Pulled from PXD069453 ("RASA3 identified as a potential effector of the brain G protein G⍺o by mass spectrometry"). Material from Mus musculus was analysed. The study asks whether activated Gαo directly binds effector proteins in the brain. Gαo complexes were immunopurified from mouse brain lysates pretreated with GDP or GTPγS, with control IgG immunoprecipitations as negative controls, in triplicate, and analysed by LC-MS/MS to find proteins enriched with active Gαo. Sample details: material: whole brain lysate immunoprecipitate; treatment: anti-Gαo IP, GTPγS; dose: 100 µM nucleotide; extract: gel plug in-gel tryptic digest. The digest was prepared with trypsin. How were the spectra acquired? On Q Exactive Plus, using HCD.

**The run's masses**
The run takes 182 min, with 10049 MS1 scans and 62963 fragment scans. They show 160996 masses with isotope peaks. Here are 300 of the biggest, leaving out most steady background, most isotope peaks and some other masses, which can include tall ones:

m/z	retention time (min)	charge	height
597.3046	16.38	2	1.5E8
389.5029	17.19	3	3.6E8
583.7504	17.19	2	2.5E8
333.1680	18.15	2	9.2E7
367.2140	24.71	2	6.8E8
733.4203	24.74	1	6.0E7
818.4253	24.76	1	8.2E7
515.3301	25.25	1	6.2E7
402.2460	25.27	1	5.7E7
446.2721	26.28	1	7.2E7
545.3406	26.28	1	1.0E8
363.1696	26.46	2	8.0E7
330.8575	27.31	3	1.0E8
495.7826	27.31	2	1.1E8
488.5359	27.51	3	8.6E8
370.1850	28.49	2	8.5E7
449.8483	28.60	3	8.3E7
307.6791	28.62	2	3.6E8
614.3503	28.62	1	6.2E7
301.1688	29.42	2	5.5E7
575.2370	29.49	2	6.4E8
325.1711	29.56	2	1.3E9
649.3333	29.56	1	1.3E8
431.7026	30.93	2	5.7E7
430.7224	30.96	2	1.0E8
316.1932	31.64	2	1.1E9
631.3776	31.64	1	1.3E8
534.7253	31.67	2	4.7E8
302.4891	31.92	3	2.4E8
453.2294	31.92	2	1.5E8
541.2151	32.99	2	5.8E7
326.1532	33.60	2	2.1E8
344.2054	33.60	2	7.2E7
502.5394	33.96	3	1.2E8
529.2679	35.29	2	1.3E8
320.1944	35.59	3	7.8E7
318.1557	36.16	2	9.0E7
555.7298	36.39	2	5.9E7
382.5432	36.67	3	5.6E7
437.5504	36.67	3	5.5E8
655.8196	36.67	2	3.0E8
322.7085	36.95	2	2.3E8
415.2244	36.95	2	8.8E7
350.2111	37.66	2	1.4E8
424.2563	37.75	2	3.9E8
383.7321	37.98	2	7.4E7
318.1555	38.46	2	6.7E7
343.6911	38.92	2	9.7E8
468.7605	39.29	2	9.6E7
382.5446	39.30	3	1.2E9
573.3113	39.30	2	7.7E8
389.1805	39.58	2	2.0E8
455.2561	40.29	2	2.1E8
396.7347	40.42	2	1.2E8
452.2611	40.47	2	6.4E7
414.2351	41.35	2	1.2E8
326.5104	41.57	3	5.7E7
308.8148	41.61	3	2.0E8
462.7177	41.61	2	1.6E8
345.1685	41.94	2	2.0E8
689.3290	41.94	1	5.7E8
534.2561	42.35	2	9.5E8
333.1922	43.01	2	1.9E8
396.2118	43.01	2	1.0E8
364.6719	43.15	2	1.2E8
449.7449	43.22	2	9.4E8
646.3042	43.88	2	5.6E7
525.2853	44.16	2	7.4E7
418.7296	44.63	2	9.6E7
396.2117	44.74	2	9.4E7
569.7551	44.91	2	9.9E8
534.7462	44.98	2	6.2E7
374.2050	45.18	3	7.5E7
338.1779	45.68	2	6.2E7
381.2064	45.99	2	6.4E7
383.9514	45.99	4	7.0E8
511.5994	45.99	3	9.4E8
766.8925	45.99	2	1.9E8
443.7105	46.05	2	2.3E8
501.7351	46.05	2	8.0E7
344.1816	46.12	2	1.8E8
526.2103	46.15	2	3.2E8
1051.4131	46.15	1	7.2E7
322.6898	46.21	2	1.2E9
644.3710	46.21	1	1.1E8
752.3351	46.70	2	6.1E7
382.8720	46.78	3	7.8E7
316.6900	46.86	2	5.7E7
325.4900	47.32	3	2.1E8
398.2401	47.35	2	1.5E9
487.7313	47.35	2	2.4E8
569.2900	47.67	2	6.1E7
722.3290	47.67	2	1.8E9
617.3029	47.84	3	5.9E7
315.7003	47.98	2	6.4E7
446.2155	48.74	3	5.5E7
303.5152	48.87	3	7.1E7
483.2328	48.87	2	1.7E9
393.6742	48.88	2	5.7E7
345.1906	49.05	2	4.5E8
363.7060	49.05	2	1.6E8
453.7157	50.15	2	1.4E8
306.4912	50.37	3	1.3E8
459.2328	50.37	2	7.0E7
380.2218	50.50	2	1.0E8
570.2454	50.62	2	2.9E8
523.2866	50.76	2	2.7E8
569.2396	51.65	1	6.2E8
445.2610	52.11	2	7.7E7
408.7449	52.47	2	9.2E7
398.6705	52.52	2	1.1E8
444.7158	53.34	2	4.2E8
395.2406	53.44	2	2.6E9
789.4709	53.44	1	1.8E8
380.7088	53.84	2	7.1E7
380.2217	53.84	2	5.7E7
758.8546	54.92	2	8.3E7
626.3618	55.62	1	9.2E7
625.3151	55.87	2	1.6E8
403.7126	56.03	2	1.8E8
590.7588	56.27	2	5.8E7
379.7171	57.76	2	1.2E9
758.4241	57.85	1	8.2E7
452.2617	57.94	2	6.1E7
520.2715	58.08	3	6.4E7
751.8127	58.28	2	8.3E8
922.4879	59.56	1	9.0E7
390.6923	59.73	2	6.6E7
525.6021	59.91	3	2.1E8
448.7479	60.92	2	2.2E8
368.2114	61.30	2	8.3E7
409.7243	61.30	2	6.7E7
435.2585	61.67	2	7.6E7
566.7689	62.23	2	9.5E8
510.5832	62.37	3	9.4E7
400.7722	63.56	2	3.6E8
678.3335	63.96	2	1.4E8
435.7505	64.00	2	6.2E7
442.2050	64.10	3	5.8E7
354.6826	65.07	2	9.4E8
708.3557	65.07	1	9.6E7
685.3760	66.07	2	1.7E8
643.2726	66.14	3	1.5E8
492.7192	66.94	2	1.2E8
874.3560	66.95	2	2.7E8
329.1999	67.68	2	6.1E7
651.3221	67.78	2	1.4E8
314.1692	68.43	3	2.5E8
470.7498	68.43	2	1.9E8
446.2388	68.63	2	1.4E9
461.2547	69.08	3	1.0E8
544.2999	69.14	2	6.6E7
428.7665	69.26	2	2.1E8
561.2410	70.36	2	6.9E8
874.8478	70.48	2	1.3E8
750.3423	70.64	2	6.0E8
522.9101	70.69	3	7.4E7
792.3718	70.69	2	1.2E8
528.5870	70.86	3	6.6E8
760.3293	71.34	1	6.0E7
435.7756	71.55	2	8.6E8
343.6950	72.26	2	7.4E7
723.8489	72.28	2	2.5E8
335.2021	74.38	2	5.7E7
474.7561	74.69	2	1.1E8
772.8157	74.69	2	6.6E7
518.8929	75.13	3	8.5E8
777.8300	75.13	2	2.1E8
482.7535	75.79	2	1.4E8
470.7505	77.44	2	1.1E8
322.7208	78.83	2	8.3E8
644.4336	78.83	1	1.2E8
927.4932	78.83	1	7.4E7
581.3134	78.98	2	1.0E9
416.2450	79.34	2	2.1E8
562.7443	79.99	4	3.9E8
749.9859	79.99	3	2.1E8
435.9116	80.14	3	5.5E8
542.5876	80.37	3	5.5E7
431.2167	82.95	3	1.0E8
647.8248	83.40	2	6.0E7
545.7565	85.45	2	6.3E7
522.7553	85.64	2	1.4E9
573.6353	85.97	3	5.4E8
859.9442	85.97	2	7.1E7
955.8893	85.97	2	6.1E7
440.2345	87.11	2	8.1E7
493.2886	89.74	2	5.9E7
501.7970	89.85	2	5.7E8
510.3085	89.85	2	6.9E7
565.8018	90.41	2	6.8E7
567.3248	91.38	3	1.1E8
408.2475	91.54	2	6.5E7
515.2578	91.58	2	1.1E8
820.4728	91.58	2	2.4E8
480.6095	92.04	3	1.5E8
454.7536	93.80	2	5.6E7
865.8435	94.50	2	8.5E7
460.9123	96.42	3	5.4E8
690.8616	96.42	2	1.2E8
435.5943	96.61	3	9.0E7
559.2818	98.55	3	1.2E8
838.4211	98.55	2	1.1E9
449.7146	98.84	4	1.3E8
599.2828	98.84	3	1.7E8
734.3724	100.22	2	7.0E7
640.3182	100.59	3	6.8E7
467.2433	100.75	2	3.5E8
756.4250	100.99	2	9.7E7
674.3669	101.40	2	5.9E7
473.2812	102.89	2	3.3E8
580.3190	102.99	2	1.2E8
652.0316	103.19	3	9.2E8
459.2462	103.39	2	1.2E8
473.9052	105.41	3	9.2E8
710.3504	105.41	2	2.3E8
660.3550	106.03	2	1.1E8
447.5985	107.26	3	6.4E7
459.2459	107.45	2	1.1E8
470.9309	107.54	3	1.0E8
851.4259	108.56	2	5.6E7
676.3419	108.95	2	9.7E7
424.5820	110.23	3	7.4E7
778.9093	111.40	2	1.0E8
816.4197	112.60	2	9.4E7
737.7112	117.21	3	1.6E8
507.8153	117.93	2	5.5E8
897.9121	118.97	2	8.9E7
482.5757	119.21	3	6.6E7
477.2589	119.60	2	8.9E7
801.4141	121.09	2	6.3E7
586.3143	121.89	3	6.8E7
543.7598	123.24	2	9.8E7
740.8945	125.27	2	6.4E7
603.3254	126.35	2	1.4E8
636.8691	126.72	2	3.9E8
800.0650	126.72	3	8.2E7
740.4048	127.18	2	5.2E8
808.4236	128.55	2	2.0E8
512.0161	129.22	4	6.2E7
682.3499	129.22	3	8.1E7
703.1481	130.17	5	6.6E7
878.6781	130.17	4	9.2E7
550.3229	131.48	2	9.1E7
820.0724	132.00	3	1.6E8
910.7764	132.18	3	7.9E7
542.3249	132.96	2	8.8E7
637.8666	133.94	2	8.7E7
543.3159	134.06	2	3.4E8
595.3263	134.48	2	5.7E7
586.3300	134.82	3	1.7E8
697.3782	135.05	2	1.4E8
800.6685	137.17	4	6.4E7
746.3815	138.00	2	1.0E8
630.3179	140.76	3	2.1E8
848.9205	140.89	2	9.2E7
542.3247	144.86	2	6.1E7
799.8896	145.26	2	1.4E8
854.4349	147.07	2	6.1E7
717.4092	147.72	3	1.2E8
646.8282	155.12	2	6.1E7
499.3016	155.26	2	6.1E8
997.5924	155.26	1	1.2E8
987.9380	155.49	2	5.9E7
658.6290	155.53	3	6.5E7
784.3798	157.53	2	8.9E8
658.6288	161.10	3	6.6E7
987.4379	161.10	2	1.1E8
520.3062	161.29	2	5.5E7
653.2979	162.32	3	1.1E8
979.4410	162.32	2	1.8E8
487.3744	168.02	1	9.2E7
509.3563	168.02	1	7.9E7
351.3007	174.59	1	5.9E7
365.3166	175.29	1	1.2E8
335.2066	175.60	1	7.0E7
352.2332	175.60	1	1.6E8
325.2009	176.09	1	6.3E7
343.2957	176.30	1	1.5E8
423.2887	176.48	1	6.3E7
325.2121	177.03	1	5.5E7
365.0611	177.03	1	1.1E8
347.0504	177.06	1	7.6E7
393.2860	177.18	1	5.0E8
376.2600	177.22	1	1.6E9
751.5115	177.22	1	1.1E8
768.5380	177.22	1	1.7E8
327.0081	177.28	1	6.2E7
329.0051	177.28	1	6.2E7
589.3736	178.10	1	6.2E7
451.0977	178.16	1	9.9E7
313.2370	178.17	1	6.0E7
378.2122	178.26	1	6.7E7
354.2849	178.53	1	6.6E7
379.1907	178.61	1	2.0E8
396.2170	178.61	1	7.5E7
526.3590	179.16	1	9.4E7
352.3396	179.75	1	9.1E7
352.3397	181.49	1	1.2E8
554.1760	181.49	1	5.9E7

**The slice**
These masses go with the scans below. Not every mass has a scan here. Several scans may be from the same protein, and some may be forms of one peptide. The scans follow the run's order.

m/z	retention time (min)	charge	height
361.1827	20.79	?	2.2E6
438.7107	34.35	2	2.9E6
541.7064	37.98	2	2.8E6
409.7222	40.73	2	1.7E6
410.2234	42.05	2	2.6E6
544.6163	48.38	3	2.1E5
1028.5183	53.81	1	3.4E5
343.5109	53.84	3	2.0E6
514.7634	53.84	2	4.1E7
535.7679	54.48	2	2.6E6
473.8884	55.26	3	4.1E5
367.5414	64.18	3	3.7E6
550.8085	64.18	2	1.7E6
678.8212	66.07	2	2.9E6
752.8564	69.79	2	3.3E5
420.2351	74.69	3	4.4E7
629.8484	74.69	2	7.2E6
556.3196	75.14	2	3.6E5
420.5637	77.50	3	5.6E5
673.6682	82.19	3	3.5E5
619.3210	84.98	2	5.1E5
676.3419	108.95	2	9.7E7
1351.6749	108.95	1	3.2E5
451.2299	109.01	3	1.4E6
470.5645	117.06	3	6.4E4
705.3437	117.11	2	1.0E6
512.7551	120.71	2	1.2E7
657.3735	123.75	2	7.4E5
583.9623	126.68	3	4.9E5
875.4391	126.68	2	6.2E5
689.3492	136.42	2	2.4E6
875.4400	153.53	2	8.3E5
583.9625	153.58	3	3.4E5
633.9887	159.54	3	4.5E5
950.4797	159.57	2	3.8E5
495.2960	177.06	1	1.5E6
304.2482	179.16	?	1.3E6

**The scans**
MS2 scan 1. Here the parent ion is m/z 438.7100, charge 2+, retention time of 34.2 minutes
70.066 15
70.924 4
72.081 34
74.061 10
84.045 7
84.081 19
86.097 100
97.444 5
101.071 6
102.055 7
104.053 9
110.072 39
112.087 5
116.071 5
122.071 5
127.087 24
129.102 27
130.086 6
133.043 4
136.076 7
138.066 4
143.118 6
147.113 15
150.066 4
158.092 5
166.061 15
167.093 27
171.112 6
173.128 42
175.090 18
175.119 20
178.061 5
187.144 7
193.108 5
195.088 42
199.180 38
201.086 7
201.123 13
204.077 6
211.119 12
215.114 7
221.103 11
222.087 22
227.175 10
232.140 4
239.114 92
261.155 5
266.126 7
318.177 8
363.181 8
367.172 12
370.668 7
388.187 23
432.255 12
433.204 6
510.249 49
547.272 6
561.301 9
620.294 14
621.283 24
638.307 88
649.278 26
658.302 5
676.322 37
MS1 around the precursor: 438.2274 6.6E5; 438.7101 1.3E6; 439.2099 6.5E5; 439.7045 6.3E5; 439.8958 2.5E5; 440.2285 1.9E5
Plausible peptides:
1. THQFMGR - high, 99%
Peak annotations: a1 74.061 | immonium Q-NH3 84.045 | immonium Q 101.071 | immonium M 104.053 | immonium H 110.072 | immonium R-NH3 112.087 | y1-NH3 158.092 | y1 175.119 | a2 211.119 | y2-NH3 215.114 | b2-H2O 221.103 | y2 232.140 | b2 239.114 | y3 363.181 | b3 367.172 | y6(2+) 388.187 | y4 510.249 | y5-NH3 621.283 | y5 638.307

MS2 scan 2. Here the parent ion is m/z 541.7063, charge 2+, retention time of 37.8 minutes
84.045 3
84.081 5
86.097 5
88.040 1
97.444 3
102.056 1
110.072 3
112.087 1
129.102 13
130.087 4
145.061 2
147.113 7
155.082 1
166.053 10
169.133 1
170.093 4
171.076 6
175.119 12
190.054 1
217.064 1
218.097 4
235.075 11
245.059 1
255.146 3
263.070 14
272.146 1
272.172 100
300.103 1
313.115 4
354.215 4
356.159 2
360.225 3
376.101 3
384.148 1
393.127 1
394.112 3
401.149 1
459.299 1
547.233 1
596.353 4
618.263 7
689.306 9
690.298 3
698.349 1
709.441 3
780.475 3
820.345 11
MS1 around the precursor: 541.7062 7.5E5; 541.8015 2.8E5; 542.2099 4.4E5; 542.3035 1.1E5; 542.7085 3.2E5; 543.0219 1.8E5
Plausible peptides:
1. N(deam)M(ox)MAAC(cam)DPR - high, 99%
Peak annotations: a1 88.040 | immonium R-NH3 112.087 | y1 175.119 | a2 235.075 | b2-H2O 245.059 | y2-NH3 255.146 | b2 263.070 | y2 272.172 | b3-H2O 376.101 | b3 394.112 | b4-CH4SO 401.149 | y4 547.233 | y5 618.263 | y6 689.306 | y7 820.345

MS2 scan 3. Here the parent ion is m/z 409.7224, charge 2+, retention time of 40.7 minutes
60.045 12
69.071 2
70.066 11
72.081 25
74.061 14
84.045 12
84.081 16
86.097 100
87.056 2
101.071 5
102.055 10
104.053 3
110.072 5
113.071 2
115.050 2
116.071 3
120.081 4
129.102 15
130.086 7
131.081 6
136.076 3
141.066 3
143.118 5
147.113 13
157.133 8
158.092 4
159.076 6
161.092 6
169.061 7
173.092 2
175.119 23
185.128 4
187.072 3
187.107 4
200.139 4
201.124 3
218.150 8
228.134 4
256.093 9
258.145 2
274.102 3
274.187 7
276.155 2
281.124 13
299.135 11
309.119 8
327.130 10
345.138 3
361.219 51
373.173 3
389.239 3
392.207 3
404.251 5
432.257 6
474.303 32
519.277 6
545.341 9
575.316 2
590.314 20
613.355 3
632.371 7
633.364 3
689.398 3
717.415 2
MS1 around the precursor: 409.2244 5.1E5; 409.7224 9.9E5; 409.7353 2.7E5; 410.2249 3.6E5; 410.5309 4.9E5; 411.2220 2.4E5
Plausible peptides:
1. EGSALSVR - high, 99%
Peak annotations: immonium S 60.045 | immonium V 72.081 | immonium E-H2O 84.045 | immonium L/I 86.097 | a1 102.055 | AL-CO internal 157.133 | y1-NH3 158.092 | a2 159.076 | b2-H2O 169.061 | y1 175.119 | AL internal 185.128 | b2 187.072 | SV internal 187.107 | LS internal 201.124 | b3-H2O 256.093 | b3 274.102 | y2 274.187 | b4-H2O 327.130 | b4 345.138 | y3 361.219 | y4 474.303 | y5 545.341 | y6 632.371 | y7 689.398

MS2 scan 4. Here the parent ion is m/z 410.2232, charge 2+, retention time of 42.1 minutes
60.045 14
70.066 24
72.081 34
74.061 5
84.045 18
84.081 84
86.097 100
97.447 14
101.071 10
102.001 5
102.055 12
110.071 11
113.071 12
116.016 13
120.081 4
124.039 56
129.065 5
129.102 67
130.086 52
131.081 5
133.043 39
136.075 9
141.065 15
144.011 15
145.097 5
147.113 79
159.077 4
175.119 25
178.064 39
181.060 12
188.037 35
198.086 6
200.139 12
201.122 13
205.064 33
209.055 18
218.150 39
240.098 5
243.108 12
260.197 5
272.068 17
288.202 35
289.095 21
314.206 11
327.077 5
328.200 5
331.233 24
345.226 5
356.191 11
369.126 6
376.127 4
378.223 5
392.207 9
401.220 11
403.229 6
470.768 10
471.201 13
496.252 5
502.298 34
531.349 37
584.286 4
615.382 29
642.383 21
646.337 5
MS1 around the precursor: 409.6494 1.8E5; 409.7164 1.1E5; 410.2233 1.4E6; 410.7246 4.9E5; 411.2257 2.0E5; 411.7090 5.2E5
Plausible peptides:
1. C(cam)QSILAK - high, 98%
Peak annotations: immonium S 60.045 | immonium Q-NH3 84.045 | immonium K-NH3 84.081 | immonium L/I 86.097 | immonium Q 101.071 | y1-H2O 129.102 | y1-NH3 130.086 | a1 133.043 | y1 147.113 | y2-H2O 200.139 | y2-NH3 201.122 | y2 218.150 | b2-NH3 272.068 | b2 289.095 | y3-NH3 314.206 | y3 331.233 | b3 376.127 | precursor-H2O(2+) 401.220 | b4-H2O 471.201 | y5 531.349 | b5-H2O 584.286 | y6-NH3 642.383

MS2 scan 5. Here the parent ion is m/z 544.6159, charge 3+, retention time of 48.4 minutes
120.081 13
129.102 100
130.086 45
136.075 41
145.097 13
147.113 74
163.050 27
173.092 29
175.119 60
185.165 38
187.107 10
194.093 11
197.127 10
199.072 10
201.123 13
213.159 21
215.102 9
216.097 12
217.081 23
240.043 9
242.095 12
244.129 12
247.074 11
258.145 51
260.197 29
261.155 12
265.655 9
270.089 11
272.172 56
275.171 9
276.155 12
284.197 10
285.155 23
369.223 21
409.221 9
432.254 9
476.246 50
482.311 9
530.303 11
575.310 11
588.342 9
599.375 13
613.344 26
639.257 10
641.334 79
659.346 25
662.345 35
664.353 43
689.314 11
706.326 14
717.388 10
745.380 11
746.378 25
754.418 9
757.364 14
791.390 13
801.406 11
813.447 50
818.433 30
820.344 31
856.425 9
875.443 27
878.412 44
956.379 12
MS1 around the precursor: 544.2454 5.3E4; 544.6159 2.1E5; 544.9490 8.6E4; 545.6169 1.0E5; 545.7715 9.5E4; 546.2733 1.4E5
Plausible peptides:
1. LRENQLSESVSQNK - high, 99%
Peak annotations: y1-H2O 129.102 | y1-NH3 130.086 | y1 147.113 | y2-NH3 244.129 | y2 261.155 | y4 476.246 | y5 575.310 | a5 613.344 | b5 641.334 | y6 662.345 | b6 754.418 | y7 791.390 | y8 878.412

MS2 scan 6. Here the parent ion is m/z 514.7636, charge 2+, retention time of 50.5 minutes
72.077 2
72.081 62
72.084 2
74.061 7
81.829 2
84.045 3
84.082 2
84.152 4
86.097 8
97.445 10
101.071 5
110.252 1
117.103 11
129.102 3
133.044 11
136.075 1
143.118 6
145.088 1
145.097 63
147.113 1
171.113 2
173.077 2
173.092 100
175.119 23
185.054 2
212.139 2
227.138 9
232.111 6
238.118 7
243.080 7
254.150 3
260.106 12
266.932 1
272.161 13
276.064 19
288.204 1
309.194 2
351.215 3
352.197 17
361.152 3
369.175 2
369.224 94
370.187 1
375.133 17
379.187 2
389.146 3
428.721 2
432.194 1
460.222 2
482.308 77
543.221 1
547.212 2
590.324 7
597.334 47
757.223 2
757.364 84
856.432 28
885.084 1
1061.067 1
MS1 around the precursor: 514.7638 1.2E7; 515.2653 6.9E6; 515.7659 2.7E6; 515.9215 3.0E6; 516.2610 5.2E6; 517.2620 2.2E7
Plausible peptides:
1. TAVC(cam)DIPPR - high, 99%
Peak annotations: immonium V 72.081 | a1 74.061 | immonium L/I 86.097 | immonium C(cam) 133.044 | AV-CO internal 143.118 | a2 145.097 | AV internal 171.113 | b2 173.092 | y1 175.119 | VC(cam)-CO internal 232.111 | b3-H2O 254.150 | VC(cam) internal 260.106 | b3 272.161 | C(cam)D internal 276.064 | y3-H2O 351.215 | y3-NH3 352.197 | y3 369.224 | y6-H2O(2+) 370.187 | VC(cam)D internal 375.133 | y6(2+) 379.187 | C(cam)DI internal 389.146 | y7(2+) 428.721 | b4 432.194 | y4 482.308 | b5 547.212 | y5 597.334 | b7 757.364 | y7 856.432

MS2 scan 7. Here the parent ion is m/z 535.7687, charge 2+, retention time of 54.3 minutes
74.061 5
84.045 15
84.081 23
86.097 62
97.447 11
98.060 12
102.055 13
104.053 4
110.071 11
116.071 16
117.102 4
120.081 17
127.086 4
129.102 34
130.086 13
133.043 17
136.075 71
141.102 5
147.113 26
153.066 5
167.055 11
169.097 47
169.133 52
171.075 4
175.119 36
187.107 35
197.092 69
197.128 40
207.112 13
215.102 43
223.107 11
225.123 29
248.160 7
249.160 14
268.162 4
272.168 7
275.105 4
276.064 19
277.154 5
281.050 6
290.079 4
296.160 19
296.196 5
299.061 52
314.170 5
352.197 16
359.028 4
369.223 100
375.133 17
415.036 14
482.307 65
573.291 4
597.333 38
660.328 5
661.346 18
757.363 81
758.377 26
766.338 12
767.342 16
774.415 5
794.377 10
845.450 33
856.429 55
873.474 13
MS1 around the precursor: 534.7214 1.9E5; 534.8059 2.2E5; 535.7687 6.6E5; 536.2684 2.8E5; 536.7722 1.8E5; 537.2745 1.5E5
Against scan 6, the neutral mass is about 42.01 Da heavier. Shared peaks include scan 6's y1, y3, y4, y5 and y7. Shifted by that mass: scan 6's b2 to 215.102, b3 to 314.170.
Plausible peptides:
1. (ac)-TAVC(cam)DIPPR - fairly high, 85%
Peak annotations: immonium T 74.061 | immonium L/I 86.097 | a1 116.071 | immonium C(cam) 133.043 | y1 175.119 | a2 187.107 | b2-H2O 197.092 | b2 215.102 | y2 272.168 | C(cam)D internal 276.064 | b3-H2O 296.160 | b3 314.170 | y3-NH3 352.197 | y3 369.223 | VC(cam)D internal 375.133 | y4 482.307 | y5 597.333 | y6 757.363 | y7 856.429

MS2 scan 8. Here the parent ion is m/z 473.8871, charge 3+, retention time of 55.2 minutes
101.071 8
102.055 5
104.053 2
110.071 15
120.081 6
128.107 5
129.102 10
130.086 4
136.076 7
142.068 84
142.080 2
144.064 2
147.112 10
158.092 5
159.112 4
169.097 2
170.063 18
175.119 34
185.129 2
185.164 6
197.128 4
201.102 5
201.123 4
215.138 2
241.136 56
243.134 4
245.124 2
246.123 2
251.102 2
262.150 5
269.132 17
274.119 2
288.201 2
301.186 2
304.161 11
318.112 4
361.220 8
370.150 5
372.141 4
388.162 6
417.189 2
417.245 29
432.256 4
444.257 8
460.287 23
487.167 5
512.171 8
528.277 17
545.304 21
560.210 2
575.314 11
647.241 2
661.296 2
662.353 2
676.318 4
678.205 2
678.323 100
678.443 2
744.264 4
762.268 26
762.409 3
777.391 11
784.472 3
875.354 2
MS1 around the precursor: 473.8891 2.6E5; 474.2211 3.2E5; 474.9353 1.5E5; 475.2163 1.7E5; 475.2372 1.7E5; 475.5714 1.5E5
Plausible peptides:
1. SYHGDSDLQLER - high, 99%
Peak annotations: immonium Q 101.071 | immonium E 102.055 | immonium H 110.071 | immonium Y 136.076 | y1-NH3 158.092 | y1 175.119 | b2 251.102 | y2 304.161 | b3-H2O 370.150 | b3 388.162 | y3 417.245 | y4-NH3 528.277 | y4 545.304 | b5 560.210 | b6 647.241 | b7-H2O 744.264 | b7 762.268 | b8 875.354

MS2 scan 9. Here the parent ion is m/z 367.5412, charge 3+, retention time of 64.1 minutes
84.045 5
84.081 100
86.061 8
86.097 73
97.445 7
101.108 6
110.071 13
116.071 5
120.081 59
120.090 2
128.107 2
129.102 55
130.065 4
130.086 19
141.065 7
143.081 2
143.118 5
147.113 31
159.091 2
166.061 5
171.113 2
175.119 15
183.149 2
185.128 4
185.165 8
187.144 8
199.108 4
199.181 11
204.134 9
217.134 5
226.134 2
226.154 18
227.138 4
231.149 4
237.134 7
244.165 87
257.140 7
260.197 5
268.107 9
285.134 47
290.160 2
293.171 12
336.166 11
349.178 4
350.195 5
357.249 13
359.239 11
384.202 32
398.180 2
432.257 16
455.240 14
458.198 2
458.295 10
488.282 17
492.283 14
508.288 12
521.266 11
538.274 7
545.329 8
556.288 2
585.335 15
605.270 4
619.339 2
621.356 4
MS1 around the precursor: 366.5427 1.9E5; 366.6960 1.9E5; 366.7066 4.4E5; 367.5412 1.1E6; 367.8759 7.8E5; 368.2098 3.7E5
Plausible peptides:
1. FHVATSTLPK - high, 99%
Peak annotations: immonium K-NH3 84.081 | immonium L/I 86.097 | immonium K 101.108 | immonium H 110.071 | immonium F 120.081 | y1-H2O 129.102 | y1-NH3 130.086 | VA-CO internal 143.118 | y1 147.113 | VA internal 171.113 | y2-H2O 226.154 | y2-NH3 227.138 | HV internal 237.134 | y2 244.165 | a2 257.140 | b2 285.134 | y3 357.249 | b3 384.202 | b4 455.240 | y4 458.295 | b5-H2O 538.274 | y5 545.329 | b5 556.288

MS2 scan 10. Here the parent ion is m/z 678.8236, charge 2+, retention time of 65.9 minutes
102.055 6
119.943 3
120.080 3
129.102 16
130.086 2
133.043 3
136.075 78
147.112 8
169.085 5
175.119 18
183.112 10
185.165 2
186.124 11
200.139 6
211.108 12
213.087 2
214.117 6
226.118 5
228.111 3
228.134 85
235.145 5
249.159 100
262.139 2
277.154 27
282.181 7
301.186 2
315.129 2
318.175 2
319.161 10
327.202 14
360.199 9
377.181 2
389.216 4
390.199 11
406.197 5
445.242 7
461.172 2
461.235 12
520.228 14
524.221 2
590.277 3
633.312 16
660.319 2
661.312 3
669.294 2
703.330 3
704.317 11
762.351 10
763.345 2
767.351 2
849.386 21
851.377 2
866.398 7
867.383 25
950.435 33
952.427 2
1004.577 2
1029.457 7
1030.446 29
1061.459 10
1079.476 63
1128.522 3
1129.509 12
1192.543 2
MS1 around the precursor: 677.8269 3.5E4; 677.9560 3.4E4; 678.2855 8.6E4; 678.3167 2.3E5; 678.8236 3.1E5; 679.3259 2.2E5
Plausible peptides:
1. INVYYNEAAGN(deam)K - high, 99%
Peak annotations: immonium E 102.055 | y1-H2O 129.102 | y1-NH3 130.086 | immonium Y 136.075 | y1 147.112 | NV-CO internal 186.124 | a2 200.139 | b2-NH3 211.108 | NV internal 214.117 | b2 228.134 | y2 262.139 | NEA internal 315.129 | y3 319.161 | b3 327.202 | NVY internal 377.181 | y4 390.199 | y5 461.235 | y6 590.277 | y7 704.317 | y8 867.383 | y9 1030.446 | y10 1129.509

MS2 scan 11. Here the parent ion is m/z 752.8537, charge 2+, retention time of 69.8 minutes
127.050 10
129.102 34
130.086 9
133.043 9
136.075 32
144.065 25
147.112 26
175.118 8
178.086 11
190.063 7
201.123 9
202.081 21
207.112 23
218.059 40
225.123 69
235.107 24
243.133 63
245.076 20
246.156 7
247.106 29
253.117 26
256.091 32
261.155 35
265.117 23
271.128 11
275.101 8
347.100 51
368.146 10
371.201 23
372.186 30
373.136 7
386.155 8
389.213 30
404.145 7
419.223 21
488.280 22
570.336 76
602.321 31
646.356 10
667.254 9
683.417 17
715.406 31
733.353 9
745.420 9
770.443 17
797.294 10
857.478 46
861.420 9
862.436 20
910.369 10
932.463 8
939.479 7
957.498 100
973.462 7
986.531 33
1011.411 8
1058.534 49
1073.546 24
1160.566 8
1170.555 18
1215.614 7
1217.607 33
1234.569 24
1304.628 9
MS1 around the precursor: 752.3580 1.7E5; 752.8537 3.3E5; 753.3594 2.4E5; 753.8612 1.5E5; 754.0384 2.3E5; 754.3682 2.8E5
Plausible peptides:
1. (ac)-EVDEQM(ox)LNVQNK - medium, 70%
Peak annotations: y1-H2O 129.102 | y1-NH3 130.086 | a1 144.065 | y1 147.112 | a2 243.133 | b2-H2O 253.117 | y2 261.155 | b2 271.128 | b3-H2O 368.146 | y3-H2O 371.201 | y3-NH3 372.186 | DEQ internal 373.136 | b3 386.155 | y3 389.213 | y4 488.280 | y5 602.321 | y6 715.406 | y7 862.436 | y10 1234.569

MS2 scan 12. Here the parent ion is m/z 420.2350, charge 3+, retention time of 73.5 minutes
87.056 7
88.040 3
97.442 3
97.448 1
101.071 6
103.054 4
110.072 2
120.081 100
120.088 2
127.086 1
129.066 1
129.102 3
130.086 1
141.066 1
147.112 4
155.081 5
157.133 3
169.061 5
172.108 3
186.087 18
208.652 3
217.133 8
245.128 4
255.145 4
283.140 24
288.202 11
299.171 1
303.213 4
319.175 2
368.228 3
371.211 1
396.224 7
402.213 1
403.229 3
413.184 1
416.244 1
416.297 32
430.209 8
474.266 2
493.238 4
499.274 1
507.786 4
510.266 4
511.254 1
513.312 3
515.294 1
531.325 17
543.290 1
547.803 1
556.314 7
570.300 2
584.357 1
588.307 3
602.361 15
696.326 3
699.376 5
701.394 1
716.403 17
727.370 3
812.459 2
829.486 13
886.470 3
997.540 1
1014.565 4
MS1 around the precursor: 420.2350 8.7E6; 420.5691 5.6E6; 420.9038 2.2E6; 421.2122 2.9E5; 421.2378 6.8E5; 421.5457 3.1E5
Plausible peptides:
1. FPGQLNADLRK - high, 99%
Peak annotations: immonium N 87.056 | immonium D 88.040 | immonium Q 101.071 | immonium F 120.081 | PG-CO internal 127.086 | y1-H2O 129.102 | y1-NH3 130.086 | y1 147.112 | PG internal 155.081 | GQ internal 186.087 | y3(2+) 208.652 | a2 217.133 | b2 245.128 | PGQ internal 283.140 | GQL internal 299.171 | y2 303.213 | y10(3+) 371.211 | PGQL internal 396.224 | a4 402.213 | b4-NH3 413.184 | y3 416.297 | b4 430.209 | y9-NH3(2+) 499.274 | y9(2+) 507.786 | PGQLN internal 510.266 | y4-H2O 513.312 | a5 515.294 | y4 531.325 | b5 543.290 | y10-NH3(2+) 547.803 | y10(2+) 556.314 | y5 602.361 | y6-NH3 699.376 | y6 716.403 | y7-NH3 812.459 | y7 829.486 | y9-NH3 997.540 | y9 1014.565

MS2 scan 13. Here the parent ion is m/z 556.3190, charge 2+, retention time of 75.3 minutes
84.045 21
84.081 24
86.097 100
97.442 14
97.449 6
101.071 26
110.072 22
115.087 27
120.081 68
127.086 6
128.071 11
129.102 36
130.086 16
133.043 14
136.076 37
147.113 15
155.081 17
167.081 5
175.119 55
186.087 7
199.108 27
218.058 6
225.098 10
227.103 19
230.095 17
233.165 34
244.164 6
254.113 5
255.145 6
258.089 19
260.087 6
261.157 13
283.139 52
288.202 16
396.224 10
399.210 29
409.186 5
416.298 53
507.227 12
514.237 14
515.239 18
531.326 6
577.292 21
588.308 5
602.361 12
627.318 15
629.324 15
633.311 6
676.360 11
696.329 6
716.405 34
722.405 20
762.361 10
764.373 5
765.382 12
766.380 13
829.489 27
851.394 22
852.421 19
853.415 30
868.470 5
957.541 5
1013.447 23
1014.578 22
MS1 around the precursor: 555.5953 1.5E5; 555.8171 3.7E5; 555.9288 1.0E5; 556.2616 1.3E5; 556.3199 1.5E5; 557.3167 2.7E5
Against scan 12, this peptide measures about 147.06 Da lighter. Shared peaks include scan 12's y1, y3, y4, y5, y6, y7 and y9. Moved by the same mass: scan 12's b5 to 396.224 (b4 here).
Plausible peptides:
1. PGQLNADLRK - fairly high, 90%
Peak annotations: immonium Q-NH3 84.045 | immonium K-NH3 84.081 | immonium L/I 86.097 | immonium Q 101.071 | a2 127.086 | y1-H2O 129.102 | y1-NH3 130.086 | y1 147.113 | b2 155.081 | a3 255.145 | b3 283.139 | b4 396.224 | y3 416.298 | y4 531.326 | y5 602.361 | b7 696.329 | y6 716.405 | y7 829.489 | y8 957.541 | y9 1014.578

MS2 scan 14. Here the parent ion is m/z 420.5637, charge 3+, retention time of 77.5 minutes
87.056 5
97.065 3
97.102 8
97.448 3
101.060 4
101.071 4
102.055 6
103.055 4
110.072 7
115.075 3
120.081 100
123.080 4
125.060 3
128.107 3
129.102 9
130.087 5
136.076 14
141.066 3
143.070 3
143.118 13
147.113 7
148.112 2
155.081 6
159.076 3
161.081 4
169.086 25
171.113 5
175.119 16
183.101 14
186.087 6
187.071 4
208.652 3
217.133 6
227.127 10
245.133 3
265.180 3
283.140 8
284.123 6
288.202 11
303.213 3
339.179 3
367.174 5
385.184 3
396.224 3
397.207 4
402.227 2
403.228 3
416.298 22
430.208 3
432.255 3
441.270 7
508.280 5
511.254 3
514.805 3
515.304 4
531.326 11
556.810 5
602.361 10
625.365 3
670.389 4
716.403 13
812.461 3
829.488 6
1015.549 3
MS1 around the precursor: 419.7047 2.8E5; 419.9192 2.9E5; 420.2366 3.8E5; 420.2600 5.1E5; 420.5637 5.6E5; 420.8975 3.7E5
Compared with scan 12, the neutral mass is about 0.99 Da heavier. Recurring here: that scan's y1, y2, y3, y3(2+), y4, y5, y6 and y7. Moved by the same mass, divided by the ion's charge: that scan's y9 to 1015.549, y9(2+) to 508.280, y10(2+) to 556.810.
Plausible peptides:
1. FPGQ(deam)LNADLRK - fairly high, 95%
Peak annotations: immonium N 87.056 | immonium F 120.081 | y1-H2O 129.102 | y1-NH3 130.087 | y1 147.113 | PG internal 155.081 | GQ(deam)-CO internal 159.076 | NA internal 186.087 | GQ(deam) internal 187.071 | y3(2+) 208.652 | a2 217.133 | PGQ(deam) internal 284.123 | y2 303.213 | PGQ(deam)L internal 397.207 | y3 416.298 | y9(2+) 508.280 | PGQ(deam)LN internal 511.254 | y4 531.326 | y10(2+) 556.810 | y5 602.361 | y6 716.403 | y7-NH3 812.461 | y7 829.488 | y9 1015.549

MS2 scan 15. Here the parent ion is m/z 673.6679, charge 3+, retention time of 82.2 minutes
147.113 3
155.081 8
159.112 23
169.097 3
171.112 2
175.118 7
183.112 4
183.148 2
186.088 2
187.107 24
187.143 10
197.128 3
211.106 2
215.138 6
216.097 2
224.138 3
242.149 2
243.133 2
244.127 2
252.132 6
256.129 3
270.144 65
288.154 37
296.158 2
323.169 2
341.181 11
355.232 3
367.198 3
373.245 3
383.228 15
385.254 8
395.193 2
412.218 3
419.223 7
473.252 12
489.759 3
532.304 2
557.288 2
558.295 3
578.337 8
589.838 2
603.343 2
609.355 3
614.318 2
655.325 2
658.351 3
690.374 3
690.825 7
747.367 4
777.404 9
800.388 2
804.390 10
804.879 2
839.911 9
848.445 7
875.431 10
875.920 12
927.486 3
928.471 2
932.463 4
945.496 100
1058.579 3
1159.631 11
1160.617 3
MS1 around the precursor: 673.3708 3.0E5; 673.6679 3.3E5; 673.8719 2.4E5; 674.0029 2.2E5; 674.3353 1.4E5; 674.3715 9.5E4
Plausible peptides:
1. (ac)-INAANIATDDERDKFAGR - medium, 80%
Peak annotations: y1 175.118 | a2 242.149 | b2-H2O 252.132 | b2 270.144 | b3-H2O 323.169 | b3 341.181 | b4-NH3 395.193 | b4 412.218 | y8(2+) 489.759 | y5 578.337 | y12(2+) 690.825 | y13(2+) 747.367 | y14(2+) 804.390 | y15(2+) 839.911 | y16(2+) 875.431

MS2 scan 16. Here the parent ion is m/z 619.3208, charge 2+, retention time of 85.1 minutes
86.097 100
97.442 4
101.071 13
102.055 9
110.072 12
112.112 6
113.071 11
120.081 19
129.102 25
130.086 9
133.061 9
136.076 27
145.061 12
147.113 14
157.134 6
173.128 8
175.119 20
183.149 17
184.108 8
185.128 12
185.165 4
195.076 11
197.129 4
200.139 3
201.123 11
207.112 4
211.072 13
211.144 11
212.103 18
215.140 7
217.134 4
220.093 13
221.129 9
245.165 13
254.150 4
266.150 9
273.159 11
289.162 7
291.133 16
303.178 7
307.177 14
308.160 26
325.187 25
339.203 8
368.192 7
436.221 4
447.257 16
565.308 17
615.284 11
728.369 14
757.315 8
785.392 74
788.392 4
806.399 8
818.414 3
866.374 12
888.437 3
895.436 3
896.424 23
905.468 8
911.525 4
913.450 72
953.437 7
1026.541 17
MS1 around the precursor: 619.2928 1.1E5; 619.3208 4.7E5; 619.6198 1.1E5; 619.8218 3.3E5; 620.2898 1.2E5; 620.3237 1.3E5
Plausible peptides:
1. NPLQGYYQVR - high, 99%
Peak annotations: immonium L/I 86.097 | immonium Q 101.071 | immonium Y 136.076 | y1 175.119 | PL-CO internal 183.149 | a2 184.108 | b2-NH3 195.076 | PL internal 211.144 | b2 212.103 | b3-H2O 307.177 | b3-NH3 308.160 | b3 325.187 | PLQ internal 339.203 | b4-NH3 436.221 | y4 565.308 | y5 728.369 | y6 785.392 | y7-NH3 896.424 | y7 913.450 | y8 1026.541

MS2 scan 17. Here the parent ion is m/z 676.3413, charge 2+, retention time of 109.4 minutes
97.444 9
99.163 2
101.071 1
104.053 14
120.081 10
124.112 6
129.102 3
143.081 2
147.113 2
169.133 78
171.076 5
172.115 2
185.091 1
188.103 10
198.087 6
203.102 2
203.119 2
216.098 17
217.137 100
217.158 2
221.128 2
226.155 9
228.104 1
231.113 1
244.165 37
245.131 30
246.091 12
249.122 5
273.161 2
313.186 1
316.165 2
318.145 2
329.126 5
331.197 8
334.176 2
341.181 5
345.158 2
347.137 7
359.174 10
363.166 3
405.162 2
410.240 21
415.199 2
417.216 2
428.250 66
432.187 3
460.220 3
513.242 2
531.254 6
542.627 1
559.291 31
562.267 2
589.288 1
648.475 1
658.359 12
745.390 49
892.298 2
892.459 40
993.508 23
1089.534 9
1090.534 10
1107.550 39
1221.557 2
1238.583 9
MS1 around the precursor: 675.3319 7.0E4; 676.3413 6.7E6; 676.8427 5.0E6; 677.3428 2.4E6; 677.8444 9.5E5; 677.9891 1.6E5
Plausible peptides:
1. IMNTFSVMPSPK - high, 99%
Peak annotations: immonium M 104.053 | immonium F 120.081 | y1-H2O 129.102 | y1 147.113 | PS internal 185.091 | NT-CO internal 188.103 | NT-H2O internal 198.087 | NT internal 216.098 | a2 217.137 | TF-CO internal 221.128 | y2-H2O 226.155 | TF-H2O internal 231.113 | y2 244.165 | b2 245.131 | MN internal 246.091 | TF internal 249.122 | y3-H2O 313.186 | FSV-H2O internal 316.165 | SVM internal 318.145 | MNT-H2O internal 329.126 | y3 331.197 | FSV internal 334.176 | NTF-H2O internal 345.158 | MNT internal 347.137 | b3 359.174 | NTF internal 363.166 | y4-H2O 410.240 | SVMP internal 415.199 | y4 428.250 | b4 460.220 | y5 559.291 | y6 658.359 | y7 745.390 | y8 892.459 | y9 993.508 | y10-H2O 1089.534 | y10-H2O M+1 1090.534 | y10 1107.550 | y11-NH3 1221.557 | y11 1238.583

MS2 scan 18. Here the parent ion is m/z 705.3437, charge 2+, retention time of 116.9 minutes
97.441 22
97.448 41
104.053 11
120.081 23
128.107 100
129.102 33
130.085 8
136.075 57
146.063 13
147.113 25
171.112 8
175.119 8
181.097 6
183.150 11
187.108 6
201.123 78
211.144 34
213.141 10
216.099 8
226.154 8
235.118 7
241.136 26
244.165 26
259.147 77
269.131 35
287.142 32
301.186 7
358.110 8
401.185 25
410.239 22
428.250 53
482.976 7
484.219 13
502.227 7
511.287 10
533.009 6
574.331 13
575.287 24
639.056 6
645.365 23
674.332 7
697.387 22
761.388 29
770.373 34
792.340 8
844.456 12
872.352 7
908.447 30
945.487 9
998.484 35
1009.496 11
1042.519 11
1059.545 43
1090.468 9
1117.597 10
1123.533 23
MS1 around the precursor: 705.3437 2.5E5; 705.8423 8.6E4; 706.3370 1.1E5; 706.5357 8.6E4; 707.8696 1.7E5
Compared with scan 17, the neutral mass is about 58.00 Da heavier. The peaks in common include scan 17's y1, y2 and y4.
Plausible peptides:
1. (ac)-IMNTFSVM(ox)PSPK - fairly high, 85%
Peak annotations: immonium M 104.053 | immonium F 120.081 | a1 128.107 | y1-H2O 129.102 | y1-NH3 130.085 | y1 147.113 | SV internal 187.108 | NT internal 216.099 | y2-H2O 226.154 | y2 244.165 | a2 259.147 | b2-H2O 269.131 | b2 287.142 | b3 401.185 | y4-H2O 410.239 | y4 428.250 | b4-H2O 484.219 | b4 502.227 | y5-CH4SO 511.287 | y5 575.287 | y7-CH4SO 697.387 | y7 761.388 | y8-CH4SO 844.456 | y8 908.447 | y9 1009.496 | y10-CH4SO 1059.545 | y10 1123.533

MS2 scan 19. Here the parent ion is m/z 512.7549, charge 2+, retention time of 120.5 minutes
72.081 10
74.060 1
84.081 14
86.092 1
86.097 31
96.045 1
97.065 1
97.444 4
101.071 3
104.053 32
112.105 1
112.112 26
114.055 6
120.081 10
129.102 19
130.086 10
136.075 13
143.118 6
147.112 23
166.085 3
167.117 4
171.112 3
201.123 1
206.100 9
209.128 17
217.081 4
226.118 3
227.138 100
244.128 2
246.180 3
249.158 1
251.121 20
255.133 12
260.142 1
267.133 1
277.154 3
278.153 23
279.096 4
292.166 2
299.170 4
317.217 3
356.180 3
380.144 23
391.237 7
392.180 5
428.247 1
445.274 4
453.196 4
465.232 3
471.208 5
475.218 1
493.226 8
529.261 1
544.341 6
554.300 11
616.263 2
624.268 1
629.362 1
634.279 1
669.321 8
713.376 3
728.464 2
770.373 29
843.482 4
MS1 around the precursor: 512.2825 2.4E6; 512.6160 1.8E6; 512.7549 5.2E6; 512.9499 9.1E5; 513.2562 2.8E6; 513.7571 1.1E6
Plausible peptides: unidentified

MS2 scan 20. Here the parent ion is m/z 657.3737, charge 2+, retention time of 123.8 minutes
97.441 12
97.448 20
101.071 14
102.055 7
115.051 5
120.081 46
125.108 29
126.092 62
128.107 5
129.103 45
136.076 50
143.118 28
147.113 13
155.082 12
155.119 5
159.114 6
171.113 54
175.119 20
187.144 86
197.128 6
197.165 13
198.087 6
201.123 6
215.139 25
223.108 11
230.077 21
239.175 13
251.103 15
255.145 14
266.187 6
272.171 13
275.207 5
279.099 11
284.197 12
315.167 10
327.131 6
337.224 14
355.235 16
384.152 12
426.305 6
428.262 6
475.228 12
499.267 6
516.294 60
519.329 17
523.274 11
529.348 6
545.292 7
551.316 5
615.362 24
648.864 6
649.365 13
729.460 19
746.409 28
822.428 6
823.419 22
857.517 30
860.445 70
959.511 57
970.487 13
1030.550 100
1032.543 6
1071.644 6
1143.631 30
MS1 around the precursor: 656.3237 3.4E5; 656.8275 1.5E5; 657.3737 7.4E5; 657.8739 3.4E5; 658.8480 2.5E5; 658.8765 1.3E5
Plausible peptides:
1. (ac)-KLAVNMVPFPR - fairly high, 90%
Peak annotations: immonium F 120.081 | a1 143.118 | b1 171.113 | y1 175.119 | VP internal 197.128 | y2-NH3 255.145 | b2-H2O 266.187 | y2 272.171 | b2 284.197 | b3-H2O 337.224 | b3 355.235 | y4-NH3 499.267 | y4 516.294 | b5-NH3 551.316 | y5 615.362 | precursor-NH3(2+) 648.864 | y6 746.409 | y7 860.445 | y8 959.511 | y9 1030.550 | y10 1143.631

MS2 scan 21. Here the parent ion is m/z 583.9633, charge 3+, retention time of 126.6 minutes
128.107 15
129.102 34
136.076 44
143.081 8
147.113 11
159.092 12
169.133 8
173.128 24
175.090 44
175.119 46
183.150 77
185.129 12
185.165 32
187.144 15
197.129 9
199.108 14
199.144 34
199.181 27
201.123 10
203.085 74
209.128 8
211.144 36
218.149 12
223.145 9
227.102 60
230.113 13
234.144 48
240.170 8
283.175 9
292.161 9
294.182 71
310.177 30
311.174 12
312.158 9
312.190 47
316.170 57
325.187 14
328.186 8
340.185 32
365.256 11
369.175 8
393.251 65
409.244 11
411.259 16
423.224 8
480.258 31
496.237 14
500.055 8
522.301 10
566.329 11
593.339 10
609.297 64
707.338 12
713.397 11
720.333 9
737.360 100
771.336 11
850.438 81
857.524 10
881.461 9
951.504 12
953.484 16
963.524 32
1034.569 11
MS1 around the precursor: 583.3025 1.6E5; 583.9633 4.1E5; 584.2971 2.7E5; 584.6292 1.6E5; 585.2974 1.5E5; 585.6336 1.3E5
Plausible peptides:
1. (+26)-ALTVPELTQQM(ox)FDSK - fairly high, 90%
Peak annotations: y1-H2O 129.102 | y1 147.113 | y3(2+) 175.090 | a2 183.150 | b2 211.144 | y2 234.144 | b3-H2O 294.182 | b3 312.190 | PEL internal 340.185 | b4-H2O 393.251 | b4 411.259 | y4 496.237 | y6-CH4SO 707.338 | y6 771.336

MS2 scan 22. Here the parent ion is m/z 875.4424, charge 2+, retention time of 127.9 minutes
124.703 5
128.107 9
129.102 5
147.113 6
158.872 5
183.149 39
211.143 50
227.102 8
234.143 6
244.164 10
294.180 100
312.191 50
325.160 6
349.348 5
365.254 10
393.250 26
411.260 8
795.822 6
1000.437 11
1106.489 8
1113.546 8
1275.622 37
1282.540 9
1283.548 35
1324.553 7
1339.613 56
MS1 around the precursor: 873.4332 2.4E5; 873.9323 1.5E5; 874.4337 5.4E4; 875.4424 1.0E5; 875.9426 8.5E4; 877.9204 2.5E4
Same neutral mass as scan 21, at another charge. Shared peaks include that scan's b2, b3, b4, y1 and y2.
Plausible peptides:
1. (+26)-ALTVPELTQQM(ox)FDSK - fairly high, 85%
Peak annotations: y1-H2O 129.102 | y1 147.113 | a2 183.149 | b2 211.143 | PE internal 227.102 | y2 234.143 | b3-H2O 294.180 | b3 312.191 | b4-H2O 393.250 | b4 411.260 | y8 1000.437 | y11-CH4SO 1275.622 | y11 1339.613

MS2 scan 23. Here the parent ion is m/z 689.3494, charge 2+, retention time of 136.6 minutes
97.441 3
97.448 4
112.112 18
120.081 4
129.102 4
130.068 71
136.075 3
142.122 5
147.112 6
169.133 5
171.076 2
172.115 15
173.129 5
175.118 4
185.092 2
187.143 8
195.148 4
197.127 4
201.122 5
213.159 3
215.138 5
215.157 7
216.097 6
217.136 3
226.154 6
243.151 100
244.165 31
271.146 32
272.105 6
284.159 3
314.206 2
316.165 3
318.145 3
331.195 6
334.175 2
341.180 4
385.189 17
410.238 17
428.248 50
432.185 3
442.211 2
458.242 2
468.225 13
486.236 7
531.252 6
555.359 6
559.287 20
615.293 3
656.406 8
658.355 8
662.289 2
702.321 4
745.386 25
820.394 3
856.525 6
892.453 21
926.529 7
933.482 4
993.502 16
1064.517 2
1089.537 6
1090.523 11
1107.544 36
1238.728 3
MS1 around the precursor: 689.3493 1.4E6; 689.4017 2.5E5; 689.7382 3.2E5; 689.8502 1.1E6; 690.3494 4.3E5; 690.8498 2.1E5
Compared with scan 17, this peptide measures about 26.02 Da heavier. The peaks in common include that scan's y3, y4, y5, y6, y7, y8, y9 and y10. Shifted by that mass: scan 17's b2 to 271.146, b3 to 385.189, b4 to 486.236.
Plausible peptides:
1. (+26)-IMNTFSVMPSPK - medium, 80%
Peak annotations: a1 112.112 | immonium F 120.081 | y1-H2O 129.102 | y1 147.112 | PS internal 185.092 | NT internal 216.097 | y2-H2O 226.154 | a2 243.151 | y2 244.165 | b2 271.146 | FSV-H2O internal 316.165 | SVM internal 318.145 | y3 331.195 | FSV internal 334.175 | b3 385.189 | y4-H2O 410.238 | y4 428.248 | a4 458.242 | b4-H2O 468.225 | b4 486.236 | y5 559.287 | b5-H2O 615.293 | y6 658.355 | b6-H2O 702.321 | y7 745.386 | y8 892.453 | y9 993.502 | y10-H2O 1089.537 | y10-NH3 1090.523 | y10 1107.544

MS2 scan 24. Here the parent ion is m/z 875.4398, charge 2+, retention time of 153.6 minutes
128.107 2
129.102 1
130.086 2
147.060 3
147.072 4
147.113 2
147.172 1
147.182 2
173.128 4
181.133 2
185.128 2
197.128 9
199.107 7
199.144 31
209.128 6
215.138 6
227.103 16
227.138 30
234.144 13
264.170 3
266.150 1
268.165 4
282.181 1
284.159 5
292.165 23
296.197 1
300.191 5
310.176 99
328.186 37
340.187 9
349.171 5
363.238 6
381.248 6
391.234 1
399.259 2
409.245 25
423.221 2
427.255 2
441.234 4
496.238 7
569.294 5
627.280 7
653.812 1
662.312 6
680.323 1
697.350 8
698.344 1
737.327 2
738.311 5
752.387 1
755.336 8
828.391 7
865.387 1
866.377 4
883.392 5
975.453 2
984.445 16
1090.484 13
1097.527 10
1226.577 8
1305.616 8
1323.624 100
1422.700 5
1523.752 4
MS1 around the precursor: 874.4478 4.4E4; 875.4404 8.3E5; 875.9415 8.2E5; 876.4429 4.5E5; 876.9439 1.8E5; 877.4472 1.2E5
Same neutral mass as scan 21, at another charge, but 27 min later. A modification may sit on another residue here, which would move the fragments between the two sites. Recurring here: that scan's y1, y2 and y4.
Plausible peptides:
1. (ac)-ALTVPELTQQMFDSK - fairly high, 85%
Peak annotations: y1-H2O 129.102 | y1-NH3 130.086 | y1 147.113 | VP internal 197.128 | PE-CO internal 199.107 | a2 199.144 | b2-H2O 209.128 | LT internal 215.138 | PE internal 227.103 | b2 227.138 | y2 234.144 | a3 300.191 | b3-H2O 310.176 | b3 328.186 | PEL internal 340.187 | y3 349.171 | a4 399.259 | b4-H2O 409.245 | b4 427.255 | PELT internal 441.234 | y4 496.238 | PELTQ internal 569.294 | y5 627.280 | y11(2+) 662.312 | PELTQQ internal 697.350 | y6-H2O 737.327 | y6-NH3 738.311 | y6 755.336 | y7-H2O 865.387 | y7-NH3 866.377 | y7 883.392 | y8 984.445 | y9 1097.527 | y10 1226.577 | y11-H2O 1305.616 | y11 1323.624 | y12 1422.700 | y13 1523.752

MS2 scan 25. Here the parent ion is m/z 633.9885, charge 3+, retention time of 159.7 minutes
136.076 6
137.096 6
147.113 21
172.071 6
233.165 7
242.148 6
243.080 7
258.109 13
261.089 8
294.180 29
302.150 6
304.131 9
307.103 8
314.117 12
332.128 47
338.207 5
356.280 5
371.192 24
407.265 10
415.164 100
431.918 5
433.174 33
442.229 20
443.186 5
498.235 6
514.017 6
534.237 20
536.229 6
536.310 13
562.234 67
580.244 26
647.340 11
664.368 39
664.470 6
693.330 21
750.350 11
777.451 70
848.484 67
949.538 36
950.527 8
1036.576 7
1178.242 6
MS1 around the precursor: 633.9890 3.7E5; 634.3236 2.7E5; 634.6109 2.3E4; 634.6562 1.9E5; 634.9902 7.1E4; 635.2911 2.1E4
Plausible peptides:
1. (+26)-M(ox)SATFIGNSTAIQELFK - fairly high, 90%
Peak annotations: y1 147.113 | GN internal 172.071 | IQ internal 242.148 | b2-H2O 243.080 | QE internal 258.109 | b2 261.089 | y2 294.180 | a3 304.131 | b3-H2O 314.117 | b3 332.128 | IQE internal 371.192 | y3 407.265 | b4-H2O 415.164 | b4 433.174 | AIQE internal 442.229 | y4 536.310 | b5-H2O 562.234 | b5 580.244 | y5-NH3 647.340 | y5 664.368 | b6 693.330 | b7 750.350 | y6 777.451 | y7 848.484 | y8 949.538 | y9 1036.576

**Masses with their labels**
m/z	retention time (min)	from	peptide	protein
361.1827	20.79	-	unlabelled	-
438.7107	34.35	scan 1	THQFMGR	Atp1b2
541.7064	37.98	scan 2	N(deam)M(ox)MAAC(cam)DPR	Tubb2a (or a close relative)
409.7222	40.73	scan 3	EGSALSVR	Kcnj10
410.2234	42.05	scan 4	C(cam)QSILAK	Gpr37l1
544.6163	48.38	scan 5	LRENQLSESVSQNK	Rundc3b
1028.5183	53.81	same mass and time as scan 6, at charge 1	TAVC(cam)DIPPR	Tubb2a (or a close relative)
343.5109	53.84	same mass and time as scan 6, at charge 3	TAVC(cam)DIPPR	Tubb2a (or a close relative)
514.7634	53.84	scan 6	TAVC(cam)DIPPR	Tubb2a (or a close relative)
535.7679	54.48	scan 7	(ac)-TAVC(cam)DIPPR	Tubb2a (or a close relative)
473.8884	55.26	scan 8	SYHGDSDLQLER	Tubb2a (or a close relative)
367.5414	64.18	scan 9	FHVATSTLPK	Gpr37l1
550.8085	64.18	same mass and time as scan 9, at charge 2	FHVATSTLPK	Gpr37l1
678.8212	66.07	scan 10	INVYYNEAAGN(deam)K	Tubb2a
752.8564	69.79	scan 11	(ac)-EVDEQM(ox)LNVQNK (uncertain)	Tubb2a (or a close relative), if the peptide is right
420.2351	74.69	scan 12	FPGQLNADLRK	Tubb2a (or a close relative)
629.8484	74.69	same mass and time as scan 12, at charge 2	FPGQLNADLRK	Tubb2a (or a close relative)
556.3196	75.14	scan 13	PGQLNADLRK	Tubb2a (or a close relative)
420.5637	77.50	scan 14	FPGQ(deam)LNADLRK	Tubb2a (or a close relative)
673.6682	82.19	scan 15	(ac)-INAANIATDDERDKFAGR (uncertain)	Atp1b2, if the peptide is right
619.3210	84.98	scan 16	NPLQGYYQVR	Adgrl1
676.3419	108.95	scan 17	IMNTFSVMPSPK	Tubb2a (or a close relative)
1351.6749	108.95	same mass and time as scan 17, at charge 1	IMNTFSVMPSPK	Tubb2a (or a close relative)
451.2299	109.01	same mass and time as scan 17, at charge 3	IMNTFSVMPSPK	Tubb2a (or a close relative)
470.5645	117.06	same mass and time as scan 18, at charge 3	(ac)-IMNTFSVM(ox)PSPK	Tubb2a (or a close relative)
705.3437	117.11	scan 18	(ac)-IMNTFSVM(ox)PSPK	Tubb2a (or a close relative)
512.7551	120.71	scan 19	unlabelled	-
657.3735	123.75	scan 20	(ac)-KLAVNMVPFPR	Tubb2a (or a close relative)
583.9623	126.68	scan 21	(+26)-ALTVPELTQQM(ox)FDSK	Tubb2a (or a close relative)
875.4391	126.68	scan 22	(+26)-ALTVPELTQQM(ox)FDSK	Tubb2a (or a close relative)
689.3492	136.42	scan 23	(+26)-IMNTFSVMPSPK (uncertain)	Tubb2a (or a close relative), if the peptide is right
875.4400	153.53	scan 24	(ac)-ALTVPELTQQMFDSK	Tubb2a (or a close relative)
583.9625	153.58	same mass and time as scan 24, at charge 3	(ac)-ALTVPELTQQMFDSK	Tubb2a (or a close relative)
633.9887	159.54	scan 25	(+26)-M(ox)SATFIGNSTAIQELFK	Tubb2a (or a close relative)
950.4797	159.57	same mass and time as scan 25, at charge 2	(+26)-M(ox)SATFIGNSTAIQELFK	Tubb2a (or a close relative)
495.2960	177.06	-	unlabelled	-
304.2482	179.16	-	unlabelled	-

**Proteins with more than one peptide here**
- Scans 2, 6, 7, 8, 10, 12, 13, 14, 17, 18, 20, 21, 22, 24 and 25: 10 peptides of Tubulin beta-2A chain (Tubb2a, Q7TMM9). These scans cover residues 35-58, 163-174, 242-262, 283-306, 351-359 and 363-379 of its 445 residues. 9 of the peptides could also come from a close relative. Scans 11 and 23 may belong here too.
- Scans 4 and 9: 2 peptides of G-protein coupled receptor 37-like 1 (Gpr37l1, Q99JG2). These scans cover residues 229-238 and 245-251 of its 481 residues.